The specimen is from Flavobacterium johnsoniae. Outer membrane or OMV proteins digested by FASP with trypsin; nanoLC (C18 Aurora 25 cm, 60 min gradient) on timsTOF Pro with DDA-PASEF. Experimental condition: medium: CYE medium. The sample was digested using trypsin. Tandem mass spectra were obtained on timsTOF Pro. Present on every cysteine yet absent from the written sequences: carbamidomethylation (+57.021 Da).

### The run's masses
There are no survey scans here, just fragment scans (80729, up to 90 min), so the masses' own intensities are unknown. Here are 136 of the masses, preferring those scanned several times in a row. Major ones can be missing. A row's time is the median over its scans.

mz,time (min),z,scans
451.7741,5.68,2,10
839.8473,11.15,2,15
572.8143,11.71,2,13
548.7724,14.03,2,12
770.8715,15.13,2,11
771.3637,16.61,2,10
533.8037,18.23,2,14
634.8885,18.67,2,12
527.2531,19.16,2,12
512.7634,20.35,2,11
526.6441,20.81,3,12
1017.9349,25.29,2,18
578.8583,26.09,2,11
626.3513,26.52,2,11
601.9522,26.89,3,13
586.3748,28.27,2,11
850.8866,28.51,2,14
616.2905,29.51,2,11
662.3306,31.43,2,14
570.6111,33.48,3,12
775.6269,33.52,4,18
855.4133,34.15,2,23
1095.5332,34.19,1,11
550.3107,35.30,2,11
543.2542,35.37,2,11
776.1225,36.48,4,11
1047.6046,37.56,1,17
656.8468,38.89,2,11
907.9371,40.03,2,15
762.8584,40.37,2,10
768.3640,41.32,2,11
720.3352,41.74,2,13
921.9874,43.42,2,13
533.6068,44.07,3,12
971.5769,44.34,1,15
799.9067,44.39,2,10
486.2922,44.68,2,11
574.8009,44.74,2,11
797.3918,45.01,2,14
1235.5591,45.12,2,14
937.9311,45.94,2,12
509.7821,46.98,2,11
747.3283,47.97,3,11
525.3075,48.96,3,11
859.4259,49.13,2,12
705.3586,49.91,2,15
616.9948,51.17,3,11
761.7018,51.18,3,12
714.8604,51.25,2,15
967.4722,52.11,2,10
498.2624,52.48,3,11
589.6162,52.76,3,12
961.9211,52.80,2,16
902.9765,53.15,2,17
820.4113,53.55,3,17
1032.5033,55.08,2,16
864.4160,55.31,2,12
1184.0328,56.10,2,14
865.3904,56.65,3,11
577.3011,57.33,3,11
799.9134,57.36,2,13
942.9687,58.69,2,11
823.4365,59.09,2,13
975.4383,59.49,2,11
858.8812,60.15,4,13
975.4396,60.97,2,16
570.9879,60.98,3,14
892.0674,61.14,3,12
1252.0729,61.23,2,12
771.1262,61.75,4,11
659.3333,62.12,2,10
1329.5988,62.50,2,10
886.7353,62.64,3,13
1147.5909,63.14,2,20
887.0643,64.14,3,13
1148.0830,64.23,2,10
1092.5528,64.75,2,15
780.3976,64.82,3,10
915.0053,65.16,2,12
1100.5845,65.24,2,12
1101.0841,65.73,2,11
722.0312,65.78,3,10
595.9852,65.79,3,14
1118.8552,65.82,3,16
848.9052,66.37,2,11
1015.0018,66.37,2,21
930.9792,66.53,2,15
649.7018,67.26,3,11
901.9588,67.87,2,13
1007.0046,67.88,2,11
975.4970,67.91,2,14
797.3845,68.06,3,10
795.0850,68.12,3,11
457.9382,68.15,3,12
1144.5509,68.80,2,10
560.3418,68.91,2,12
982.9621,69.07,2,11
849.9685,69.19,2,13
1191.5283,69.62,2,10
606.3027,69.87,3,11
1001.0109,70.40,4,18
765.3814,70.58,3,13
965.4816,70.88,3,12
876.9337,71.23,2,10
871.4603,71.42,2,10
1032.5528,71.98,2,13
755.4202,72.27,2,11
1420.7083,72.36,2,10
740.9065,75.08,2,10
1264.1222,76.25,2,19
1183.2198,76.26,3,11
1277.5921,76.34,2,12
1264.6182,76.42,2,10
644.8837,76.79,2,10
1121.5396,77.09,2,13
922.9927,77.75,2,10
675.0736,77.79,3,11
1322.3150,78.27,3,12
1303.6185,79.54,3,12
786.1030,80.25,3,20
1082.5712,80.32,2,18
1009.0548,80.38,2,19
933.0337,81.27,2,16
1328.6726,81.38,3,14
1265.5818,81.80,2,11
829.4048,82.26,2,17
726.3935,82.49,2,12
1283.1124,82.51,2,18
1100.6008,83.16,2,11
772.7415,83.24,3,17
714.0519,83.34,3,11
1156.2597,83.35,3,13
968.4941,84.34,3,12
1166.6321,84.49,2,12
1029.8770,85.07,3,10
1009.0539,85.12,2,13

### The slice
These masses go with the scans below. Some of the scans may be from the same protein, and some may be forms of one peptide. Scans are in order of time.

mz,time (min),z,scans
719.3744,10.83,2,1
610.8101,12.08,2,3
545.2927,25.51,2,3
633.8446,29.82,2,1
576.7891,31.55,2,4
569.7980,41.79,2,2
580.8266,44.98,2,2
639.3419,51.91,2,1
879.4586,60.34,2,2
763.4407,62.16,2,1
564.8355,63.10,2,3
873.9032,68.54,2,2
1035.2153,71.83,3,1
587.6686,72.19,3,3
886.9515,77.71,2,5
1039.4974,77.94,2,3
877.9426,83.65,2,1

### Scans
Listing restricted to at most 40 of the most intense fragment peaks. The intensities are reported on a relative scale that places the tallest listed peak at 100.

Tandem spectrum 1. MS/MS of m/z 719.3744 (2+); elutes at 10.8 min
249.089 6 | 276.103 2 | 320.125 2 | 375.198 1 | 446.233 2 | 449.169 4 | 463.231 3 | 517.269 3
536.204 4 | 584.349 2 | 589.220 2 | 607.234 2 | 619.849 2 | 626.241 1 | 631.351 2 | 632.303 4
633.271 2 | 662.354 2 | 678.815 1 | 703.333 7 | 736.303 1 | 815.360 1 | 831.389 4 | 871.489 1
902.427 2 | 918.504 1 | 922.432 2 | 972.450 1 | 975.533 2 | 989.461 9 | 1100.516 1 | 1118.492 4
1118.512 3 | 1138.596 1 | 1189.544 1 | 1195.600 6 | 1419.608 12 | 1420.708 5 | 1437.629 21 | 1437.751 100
Peak assignments:
* 631.351 = y5
* 918.504 = y8
* 975.533 = y9
* 1138.596 = y10
* 1195.600 = y11
* 662.354 = y12^2
* 463.231 = b4
* 922.432 = b9
* 1118.512 = b11-NH3
* 1437.751 = precursor
Likeliest peptide: NKGYGSSIDNVKR (confidence 90%)
Protein: TonB-dependent receptor (Fjoh_0091, A5FNU5)

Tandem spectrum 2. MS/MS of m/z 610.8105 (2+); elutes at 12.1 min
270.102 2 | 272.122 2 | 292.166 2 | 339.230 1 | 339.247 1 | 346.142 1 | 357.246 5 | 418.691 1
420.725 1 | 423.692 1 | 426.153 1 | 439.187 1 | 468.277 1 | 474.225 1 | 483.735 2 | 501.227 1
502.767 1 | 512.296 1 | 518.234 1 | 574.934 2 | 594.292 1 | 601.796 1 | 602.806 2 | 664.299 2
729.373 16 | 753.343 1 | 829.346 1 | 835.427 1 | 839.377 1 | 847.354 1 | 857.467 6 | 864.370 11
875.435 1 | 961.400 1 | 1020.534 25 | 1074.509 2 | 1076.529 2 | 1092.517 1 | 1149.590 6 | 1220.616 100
Peak assignments:
* 357.246 = y3
* 729.373 = y6
* 857.467 = y7
* 1020.534 = y8
* 1149.590 = y9
* 864.370 = b7
* 1074.509 = b9
* 468.277 = y4-NH3
* 420.725 = y7-NH3^2
* 346.142 = b3-H2O
* 474.225 = b4-H2O
* 847.354 = b7-NH3
* 423.692 = b7-H2O^2
* 601.796 = precursor-H2O^2
* 1220.616 = precursor
* 501.227 = internal KDEQ
Likeliest peptide: AEYKDEQPLK (confidence 99%)
Protein: Adenosylhomocysteinase (ahcY, A5FJK3)

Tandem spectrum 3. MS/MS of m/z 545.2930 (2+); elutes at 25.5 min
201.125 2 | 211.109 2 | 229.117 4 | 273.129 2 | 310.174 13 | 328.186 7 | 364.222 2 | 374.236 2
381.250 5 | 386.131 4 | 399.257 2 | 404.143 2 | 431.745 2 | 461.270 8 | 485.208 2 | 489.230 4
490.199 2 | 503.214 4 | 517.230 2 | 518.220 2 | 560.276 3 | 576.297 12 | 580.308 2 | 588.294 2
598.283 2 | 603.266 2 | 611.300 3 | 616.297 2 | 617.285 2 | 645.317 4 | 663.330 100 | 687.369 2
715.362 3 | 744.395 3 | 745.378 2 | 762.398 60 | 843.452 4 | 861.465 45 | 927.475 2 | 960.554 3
Peak assignments:
* 374.236 = y3
* 461.270 = y4
* 576.297 = y5
* 663.330 = y6
* 762.398 = y7
* 861.465 = y8
* 229.117 = b2
* 328.186 = b3
* 645.317 = y6-H2O
* 843.452 = y8-H2O
* 211.109 = b2-H2O
* 310.174 = b3-H2O
* 611.300 = b6-H2O
* 201.125 = a2
* 404.143 = internal SDSN
Likeliest peptide: EVVVSDSNLK (confidence 99%)
Protein: TonB-dependent receptor (Fjoh_0091, A5FNU5)

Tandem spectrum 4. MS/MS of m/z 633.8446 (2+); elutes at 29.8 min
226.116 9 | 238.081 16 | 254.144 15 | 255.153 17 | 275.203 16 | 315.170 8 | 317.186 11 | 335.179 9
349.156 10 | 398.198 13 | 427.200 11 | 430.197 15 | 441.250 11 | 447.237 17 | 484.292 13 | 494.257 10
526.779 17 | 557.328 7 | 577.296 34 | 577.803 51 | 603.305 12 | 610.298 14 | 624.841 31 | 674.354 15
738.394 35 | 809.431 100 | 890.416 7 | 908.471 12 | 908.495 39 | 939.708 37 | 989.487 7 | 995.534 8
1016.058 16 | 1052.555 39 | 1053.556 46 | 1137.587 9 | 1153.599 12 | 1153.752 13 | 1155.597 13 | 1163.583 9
Peak assignments:
* 275.203 = y2
* 738.394 = y5
* 809.431 = y6
* 908.495 = y7
* 995.534 = y8
* 1052.555 = y9
* 526.779 = y9^2
* 1153.599 = y10
* 577.296 = y10^2
* 674.354 = b7-H2O
* 624.841 = precursor-H2O^2
* 1053.556 = y9 isotope
Likeliest peptide: LTGSVAYNWKK (confidence 99%)
Protein: TonB-dependent receptor (Fjoh_0091, A5FNU5)

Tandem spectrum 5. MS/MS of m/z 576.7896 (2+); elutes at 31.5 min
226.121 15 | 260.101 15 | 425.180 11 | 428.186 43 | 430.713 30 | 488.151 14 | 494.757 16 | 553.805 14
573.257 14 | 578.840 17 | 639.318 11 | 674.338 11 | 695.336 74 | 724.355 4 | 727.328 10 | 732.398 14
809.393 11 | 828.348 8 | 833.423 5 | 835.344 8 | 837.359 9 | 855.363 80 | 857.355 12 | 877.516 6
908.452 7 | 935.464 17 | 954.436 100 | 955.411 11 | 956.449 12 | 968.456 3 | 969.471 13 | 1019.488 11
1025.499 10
Peak assignments:
* 695.336 = y7
* 855.363 = y8
* 428.186 = y8^2
* 954.436 = y9
* 837.359 = y8-H2O
Likeliest peptide: VVVCGYGDVGK (confidence 90%)
Protein: Adenosylhomocysteinase (ahcY, A5FJK3)

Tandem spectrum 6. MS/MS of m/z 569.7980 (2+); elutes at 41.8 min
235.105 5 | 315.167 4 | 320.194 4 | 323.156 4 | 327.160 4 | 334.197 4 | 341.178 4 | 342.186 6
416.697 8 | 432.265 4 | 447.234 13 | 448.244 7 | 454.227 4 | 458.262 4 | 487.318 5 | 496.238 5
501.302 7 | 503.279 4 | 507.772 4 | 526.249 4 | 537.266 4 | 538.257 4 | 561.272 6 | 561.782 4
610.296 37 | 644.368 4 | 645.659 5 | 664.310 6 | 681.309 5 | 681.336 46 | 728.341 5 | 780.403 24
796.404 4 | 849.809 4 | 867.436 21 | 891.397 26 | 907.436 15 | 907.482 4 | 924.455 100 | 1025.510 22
Relative to scan 4, this peptide measures about 128.09 Da lighter. Shifted by that mass: scan 4's y5 to 610.296 (y4 here), y6 to 681.336 (y5 here), y7 to 780.403 (y6 here), y8 to 867.436 (y7 here), y9 to 924.455 (y8 here).
Peak assignments:
* 447.234 = y3
* 610.296 = y4
* 681.336 = y5
* 341.178 = y5^2
* 780.403 = y6
* 867.436 = y7
* 924.455 = y8
* 1025.510 = y9
* 458.262 = b5
* 664.310 = y5-NH3
* 907.436 = y8-NH3
* 454.227 = y8-NH3^2
* 315.167 = internal GSVA
Likeliest peptide: LTGSVAYNWK (confidence 99%)
Protein: TonB-dependent receptor (Fjoh_0091, A5FNU5)

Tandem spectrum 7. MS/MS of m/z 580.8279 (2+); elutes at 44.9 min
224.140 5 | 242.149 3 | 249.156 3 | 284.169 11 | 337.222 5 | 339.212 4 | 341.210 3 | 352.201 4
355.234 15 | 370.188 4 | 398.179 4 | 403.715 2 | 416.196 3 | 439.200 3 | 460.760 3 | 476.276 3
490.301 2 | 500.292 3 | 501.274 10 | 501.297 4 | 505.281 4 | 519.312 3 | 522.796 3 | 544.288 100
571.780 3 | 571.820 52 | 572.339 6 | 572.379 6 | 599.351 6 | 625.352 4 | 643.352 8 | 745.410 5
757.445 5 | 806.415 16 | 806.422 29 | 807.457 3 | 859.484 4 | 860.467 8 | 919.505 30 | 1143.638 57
Peak assignments:
* 284.169 = y2
* 544.288 = y4
* 643.352 = y5
* 806.422 = y6
* 403.715 = y6^2
* 919.505 = y7
* 242.149 = b2
* 355.234 = b3
* 224.140 = b2-H2O
* 337.222 = b3-H2O
* 500.292 = b4-H2O
* 501.274 = b4-NH3
* 599.351 = b5-H2O
* 859.484 = b7-H2O
* 860.467 = b7-NH3
* 571.820 = precursor-H2O^2
Likeliest peptide: QLIYVPYHK (confidence 99%)
Protein: TonB-dependent receptor (Fjoh_0091, A5FNU5)

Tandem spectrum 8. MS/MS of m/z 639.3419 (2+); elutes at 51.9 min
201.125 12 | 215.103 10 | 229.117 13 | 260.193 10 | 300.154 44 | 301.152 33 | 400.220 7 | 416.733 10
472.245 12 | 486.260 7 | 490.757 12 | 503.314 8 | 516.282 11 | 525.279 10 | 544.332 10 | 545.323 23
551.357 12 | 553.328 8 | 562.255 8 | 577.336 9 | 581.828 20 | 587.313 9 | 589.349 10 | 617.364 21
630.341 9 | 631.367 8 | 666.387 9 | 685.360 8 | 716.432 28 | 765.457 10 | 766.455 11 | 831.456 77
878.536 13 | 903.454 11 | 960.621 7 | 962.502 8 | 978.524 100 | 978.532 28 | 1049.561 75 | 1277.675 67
Peak assignments:
* 260.193 = y2
* 503.314 = y4
* 617.364 = y5
* 716.432 = y6
* 831.456 = y7
* 978.524 = y8
* 1049.561 = y9
* 525.279 = y9^2
* 581.828 = y10^2
* 229.117 = b2
* 300.154 = b3
* 562.255 = b5
* 516.282 = y9-H2O^2
* 201.125 = a2
* 630.341 = precursor-H2O^2
* 1277.675 = precursor
* 215.103 = internal DV
Likeliest peptide: DLAFDVNDKIK (confidence 99%)
Protein: TonB-dependent receptor (Fjoh_0091, A5FNU5)

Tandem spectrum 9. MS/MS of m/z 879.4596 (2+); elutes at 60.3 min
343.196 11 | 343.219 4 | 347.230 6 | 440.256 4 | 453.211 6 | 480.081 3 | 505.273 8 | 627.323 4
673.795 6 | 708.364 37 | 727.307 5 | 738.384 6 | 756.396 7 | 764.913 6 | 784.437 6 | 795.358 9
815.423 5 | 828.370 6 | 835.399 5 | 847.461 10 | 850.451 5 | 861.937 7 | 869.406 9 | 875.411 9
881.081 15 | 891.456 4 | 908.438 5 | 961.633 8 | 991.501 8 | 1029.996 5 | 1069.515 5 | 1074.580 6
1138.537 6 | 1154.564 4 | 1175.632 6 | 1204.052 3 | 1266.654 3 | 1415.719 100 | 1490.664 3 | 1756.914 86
Peak assignments:
* 347.230 = y3
* 1074.580 = y10
* 1415.719 = y13
* 708.364 = y13^2
* 764.913 = y14^2
* 815.423 = y15^2
* 343.196 = b4
* 440.256 = b5
* 756.396 = y14-NH3^2
* 850.451 = b9-H2O
* 847.461 = precursor-CH4SO^2
Likeliest peptide: AGTLPM(ox)PAININDSVTK (confidence 90%)
Protein: Adenosylhomocysteinase (ahcY, A5FJK3)

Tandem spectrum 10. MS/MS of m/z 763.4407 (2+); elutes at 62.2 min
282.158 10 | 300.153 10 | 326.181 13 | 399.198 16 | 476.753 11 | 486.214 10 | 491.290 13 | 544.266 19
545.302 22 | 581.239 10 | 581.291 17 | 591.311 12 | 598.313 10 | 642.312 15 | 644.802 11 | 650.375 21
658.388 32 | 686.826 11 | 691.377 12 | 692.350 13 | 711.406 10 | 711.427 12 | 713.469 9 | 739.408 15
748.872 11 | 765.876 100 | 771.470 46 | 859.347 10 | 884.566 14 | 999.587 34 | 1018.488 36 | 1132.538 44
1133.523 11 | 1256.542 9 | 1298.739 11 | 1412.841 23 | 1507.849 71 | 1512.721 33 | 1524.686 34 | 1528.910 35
Peak assignments:
* 545.302 = y5
* 658.388 = y6
* 771.470 = y7
* 884.566 = y8
* 999.587 = y9
* 1298.739 = y12
* 399.198 = b4
* 642.312 = b6
* 491.290 = b9^2
Likeliest peptide: NINGKDIIILAEGR (confidence 99%)
Protein: Adenosylhomocysteinase (ahcY, A5FJK3)

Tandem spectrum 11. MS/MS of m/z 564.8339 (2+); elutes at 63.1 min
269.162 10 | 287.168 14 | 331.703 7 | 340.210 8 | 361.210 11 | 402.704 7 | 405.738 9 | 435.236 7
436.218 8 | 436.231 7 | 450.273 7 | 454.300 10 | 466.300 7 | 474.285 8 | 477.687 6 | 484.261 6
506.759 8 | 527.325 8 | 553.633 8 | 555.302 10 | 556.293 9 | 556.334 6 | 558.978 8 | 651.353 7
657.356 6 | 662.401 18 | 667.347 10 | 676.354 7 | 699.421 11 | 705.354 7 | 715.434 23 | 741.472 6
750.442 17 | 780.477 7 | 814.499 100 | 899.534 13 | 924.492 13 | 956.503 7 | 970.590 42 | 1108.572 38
Peak assignments:
* 361.210 = y3
* 474.285 = y4
* 715.434 = y6
* 814.499 = y7
* 970.590 = y9
* 750.442 = b8-H2O
* 454.300 = internal VQLL
Likeliest peptide: GTGVVQLLVDK (confidence 99%)
Protein: Hypothetical lipoprotein (Fjoh_3273, A5FET4)

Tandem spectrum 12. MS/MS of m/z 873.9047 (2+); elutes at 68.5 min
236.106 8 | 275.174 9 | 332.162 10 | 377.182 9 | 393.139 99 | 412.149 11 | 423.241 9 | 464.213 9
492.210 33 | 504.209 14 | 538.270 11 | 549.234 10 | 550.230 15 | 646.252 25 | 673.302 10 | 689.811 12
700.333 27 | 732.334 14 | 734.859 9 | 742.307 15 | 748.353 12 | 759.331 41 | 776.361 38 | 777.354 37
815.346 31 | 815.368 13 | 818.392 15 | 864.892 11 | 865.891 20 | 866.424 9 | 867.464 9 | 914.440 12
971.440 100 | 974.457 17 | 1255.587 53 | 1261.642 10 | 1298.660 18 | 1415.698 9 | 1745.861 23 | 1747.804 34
Peak assignments:
* 275.174 = y3
* 700.333 = y6
* 815.368 = y7
* 914.440 = y8
* 971.440 = y9
* 1255.587 = y12
* 734.859 = y14^2
* 393.139 = b3
* 492.210 = b4
* 549.234 = b5
* 776.361 = b7
* 646.252 = b6-NH3
* 759.331 = b7-NH3
* 464.213 = a4
* 864.892 = precursor-H2O^2
* 377.182 = internal YNV
Likeliest peptide: DYNVGNIGVDYDFGAK (confidence 99%)
Protein: TonB-dependent receptor (Fjoh_0091, A5FNU5)

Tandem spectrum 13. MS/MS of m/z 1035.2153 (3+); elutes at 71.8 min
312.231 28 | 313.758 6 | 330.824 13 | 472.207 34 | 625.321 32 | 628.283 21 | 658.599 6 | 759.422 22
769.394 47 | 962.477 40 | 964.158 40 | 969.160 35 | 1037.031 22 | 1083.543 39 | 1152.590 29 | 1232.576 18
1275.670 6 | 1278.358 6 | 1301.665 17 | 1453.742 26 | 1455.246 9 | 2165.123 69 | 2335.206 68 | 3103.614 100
Peak assignments:
* 625.321 = y12^2
* 962.477 = y18^2
* 2165.123 = y21
* 2335.206 = y23
* 969.160 = y28^3
* 312.231 = b3
* 769.394 = b7
* 759.422 = y7-NH3
* 3103.614 = precursor
Likeliest peptide: VVIEDNVGIGALCTIDKGVTGDTTIKEGTK (confidence 60%)
Protein: UDP-3-O-(3-hydroxymyristoyl) glucosamine N-acyltransferase (Fjoh_2900, A5FFV6), if the peptide is right

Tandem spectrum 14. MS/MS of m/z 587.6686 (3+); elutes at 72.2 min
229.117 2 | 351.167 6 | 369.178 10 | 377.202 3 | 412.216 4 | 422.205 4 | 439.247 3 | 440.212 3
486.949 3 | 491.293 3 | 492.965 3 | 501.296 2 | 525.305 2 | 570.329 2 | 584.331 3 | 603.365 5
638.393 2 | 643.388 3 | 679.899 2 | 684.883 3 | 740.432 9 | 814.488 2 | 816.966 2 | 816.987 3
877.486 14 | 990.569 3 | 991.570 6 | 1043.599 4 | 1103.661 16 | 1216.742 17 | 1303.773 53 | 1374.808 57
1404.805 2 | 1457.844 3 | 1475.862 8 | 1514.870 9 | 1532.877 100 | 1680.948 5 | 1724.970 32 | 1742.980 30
Peak assignments:
* 377.202 = y3
* 603.365 = y5
* 740.432 = y6
* 877.486 = y7
* 439.247 = y7^2
* 990.569 = y8
* 1103.661 = y9
* 1216.742 = y10
* 1303.773 = y11
* 1374.808 = y12
* 1475.862 = y13
* 1532.877 = y14
* 229.117 = b2
* 643.388 = y11-H2O^2
* 1457.844 = y13-H2O
* 1514.870 = y14-H2O
* 369.178 = b4-H2O
* 440.212 = b5-H2O
* 501.296 = internal LLHH
Likeliest peptide: EVGTASLLLHHLLTEK (confidence 99%)
Protein: TonB-dependent receptor (Fjoh_0091, A5FNU5)

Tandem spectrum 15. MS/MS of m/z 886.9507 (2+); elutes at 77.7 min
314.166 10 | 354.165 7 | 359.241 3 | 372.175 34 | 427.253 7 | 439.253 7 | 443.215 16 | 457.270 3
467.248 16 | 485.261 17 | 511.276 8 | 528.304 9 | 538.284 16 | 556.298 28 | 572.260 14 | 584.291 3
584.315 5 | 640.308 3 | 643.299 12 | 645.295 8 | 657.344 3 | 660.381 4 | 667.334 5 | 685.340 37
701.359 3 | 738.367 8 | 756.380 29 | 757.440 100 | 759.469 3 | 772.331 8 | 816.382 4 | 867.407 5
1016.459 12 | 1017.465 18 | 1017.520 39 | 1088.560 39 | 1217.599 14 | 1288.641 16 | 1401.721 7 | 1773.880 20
Peak assignments:
* 359.241 = y3
* 660.381 = y6
* 757.440 = y7
* 1017.520 = y9
* 1088.560 = y10
* 1217.599 = y11
* 1288.641 = y12
* 1401.721 = y13
* 701.359 = y13^2
* 372.175 = b3
* 485.261 = b4
* 556.298 = b5
* 685.340 = b6
* 756.380 = b7
* 1016.459 = b9
* 354.165 = b3-H2O
* 467.248 = b4-H2O
* 538.284 = b5-H2O
* 667.334 = b6-H2O
* 738.367 = b7-H2O
* 867.407 = b8-H2O
* 528.304 = a5
* 657.344 = a6
* 427.253 = internal IELA
* 443.215 = internal ELAE
Likeliest peptide: EIELAEAEMPGLMALR (confidence 99%)
Protein: Adenosylhomocysteinase (ahcY, A5FJK3)

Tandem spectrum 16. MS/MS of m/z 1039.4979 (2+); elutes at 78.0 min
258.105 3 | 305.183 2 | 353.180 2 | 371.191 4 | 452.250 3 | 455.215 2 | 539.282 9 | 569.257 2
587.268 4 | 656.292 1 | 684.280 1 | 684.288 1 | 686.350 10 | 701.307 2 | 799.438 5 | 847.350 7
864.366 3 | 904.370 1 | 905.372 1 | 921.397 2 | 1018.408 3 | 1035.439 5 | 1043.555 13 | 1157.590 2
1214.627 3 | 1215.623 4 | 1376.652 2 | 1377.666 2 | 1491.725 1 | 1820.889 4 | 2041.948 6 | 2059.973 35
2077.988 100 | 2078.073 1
Peak assignments:
* 305.183 = y3
* 452.250 = y4
* 539.282 = y5
* 686.350 = y6
* 799.438 = y7
* 1043.555 = y9
* 1157.590 = y10
* 1214.627 = y11
* 1377.666 = y12
* 1491.725 = y13
* 1820.889 = y16
* 258.105 = b2
* 371.191 = b3
* 587.268 = b5
* 701.307 = b6
* 864.366 = b7
* 921.397 = b8
* 1035.439 = b9
* 353.180 = b3-H2O
* 455.215 = b4-NH3
* 569.257 = b5-H2O
* 684.280 = b6-NH3
* 847.350 = b7-NH3
* 904.370 = b8-NH3
* 1018.408 = b9-NH3
* 2077.988 = precursor
* 1215.623 = y11 isotope
Likeliest peptide: QEITDNYGNPFLFSFGTK (confidence 99%)
Protein: TonB-dependent receptor (Fjoh_0091, A5FNU5)

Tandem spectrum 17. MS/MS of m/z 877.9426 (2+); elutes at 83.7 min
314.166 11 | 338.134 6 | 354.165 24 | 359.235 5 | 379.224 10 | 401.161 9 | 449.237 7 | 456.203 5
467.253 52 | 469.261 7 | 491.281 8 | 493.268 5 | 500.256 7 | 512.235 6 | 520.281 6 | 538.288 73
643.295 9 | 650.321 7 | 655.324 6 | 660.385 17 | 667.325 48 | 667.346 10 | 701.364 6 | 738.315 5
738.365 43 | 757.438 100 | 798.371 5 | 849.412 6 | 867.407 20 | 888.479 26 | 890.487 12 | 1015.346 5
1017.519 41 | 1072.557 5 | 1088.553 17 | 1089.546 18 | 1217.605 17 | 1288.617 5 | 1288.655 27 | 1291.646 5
Against scan 15, this peptide measures about 18.02 Da lighter. Recurring here: scan 15's y6, y7, y9, y10, y11 and y13^2. Shifted by that mass: scan 15's b3 to 354.165, b4 to 467.253, b5 to 538.288, b6 to 667.325, b7 to 738.365.
Peak assignments:
* 660.385 = y6
* 757.438 = y7
* 888.479 = y8
* 1017.519 = y9
* 1088.553 = y10
* 1217.605 = y11
* 701.364 = y13^2
* 354.165 = b3
* 467.253 = b4
* 538.288 = b5
* 667.325 = b6
* 738.365 = b7
* 867.407 = b8
* 500.256 = y9-H2O^2
* 449.237 = b4-H2O
* 520.281 = b5-H2O
Likeliest peptide: (pyro)-EIELAEAEMPGLMALR (confidence 75%)
Protein: Adenosylhomocysteinase (ahcY, A5FJK3), if the peptide is right

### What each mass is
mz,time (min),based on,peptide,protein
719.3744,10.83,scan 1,NKGYGSSIDNVKR,TonB-dependent receptor (A5FNU5)
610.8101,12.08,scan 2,AEYKDEQPLK,ahcY
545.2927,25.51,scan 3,EVVVSDSNLK,TonB-dependent receptor (A5FNU5)
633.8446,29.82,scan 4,LTGSVAYNWKK,TonB-dependent receptor (A5FNU5)
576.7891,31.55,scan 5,VVVCGYGDVGK,ahcY
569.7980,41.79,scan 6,LTGSVAYNWK,TonB-dependent receptor (A5FNU5)
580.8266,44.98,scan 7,QLIYVPYHK,TonB-dependent receptor (A5FNU5)
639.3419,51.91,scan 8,DLAFDVNDKIK,TonB-dependent receptor (A5FNU5)
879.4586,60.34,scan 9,AGTLPM(ox)PAININDSVTK,ahcY
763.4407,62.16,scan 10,NINGKDIIILAEGR,ahcY
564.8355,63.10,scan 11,GTGVVQLLVDK,Hypothetical lipoprotein (A5FET4)
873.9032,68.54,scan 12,DYNVGNIGVDYDFGAK,TonB-dependent receptor (A5FNU5)
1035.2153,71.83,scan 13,VVIEDNVGIGALCTIDKGVTGDTTIKEGTK (uncertain),"UDP-3-O-(3-hydroxymyristoyl) glucosamine N-acyltransferase (A5FFV6), if the peptide is right"
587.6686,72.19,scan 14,EVGTASLLLHHLLTEK,TonB-dependent receptor (A5FNU5)
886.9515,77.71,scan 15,EIELAEAEMPGLMALR,ahcY
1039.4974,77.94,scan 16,QEITDNYGNPFLFSFGTK,TonB-dependent receptor (A5FNU5)
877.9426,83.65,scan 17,(pyro)-EIELAEAEMPGLMALR (uncertain),"ahcY, if the peptide is right"

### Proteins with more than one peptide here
- Scans 1, 3, 4, 6, 7, 8, 12, 14 and 16: 9 peptides of TonB-dependent receptor (Fjoh_0091, A5FNU5). These scans cover residues 17-26, 300-310, 320-348, 357-374, 508-527 and 554-569 of its 607 residues.
- Scans 2, 5, 9, 10 and 15: 5 peptides of Adenosylhomocysteinase (ahcY, A5FJK3). These scans cover residues 25-50, 176-192, 222-232 and 336-349 of its 438 residues. Scan 17 may belong here too.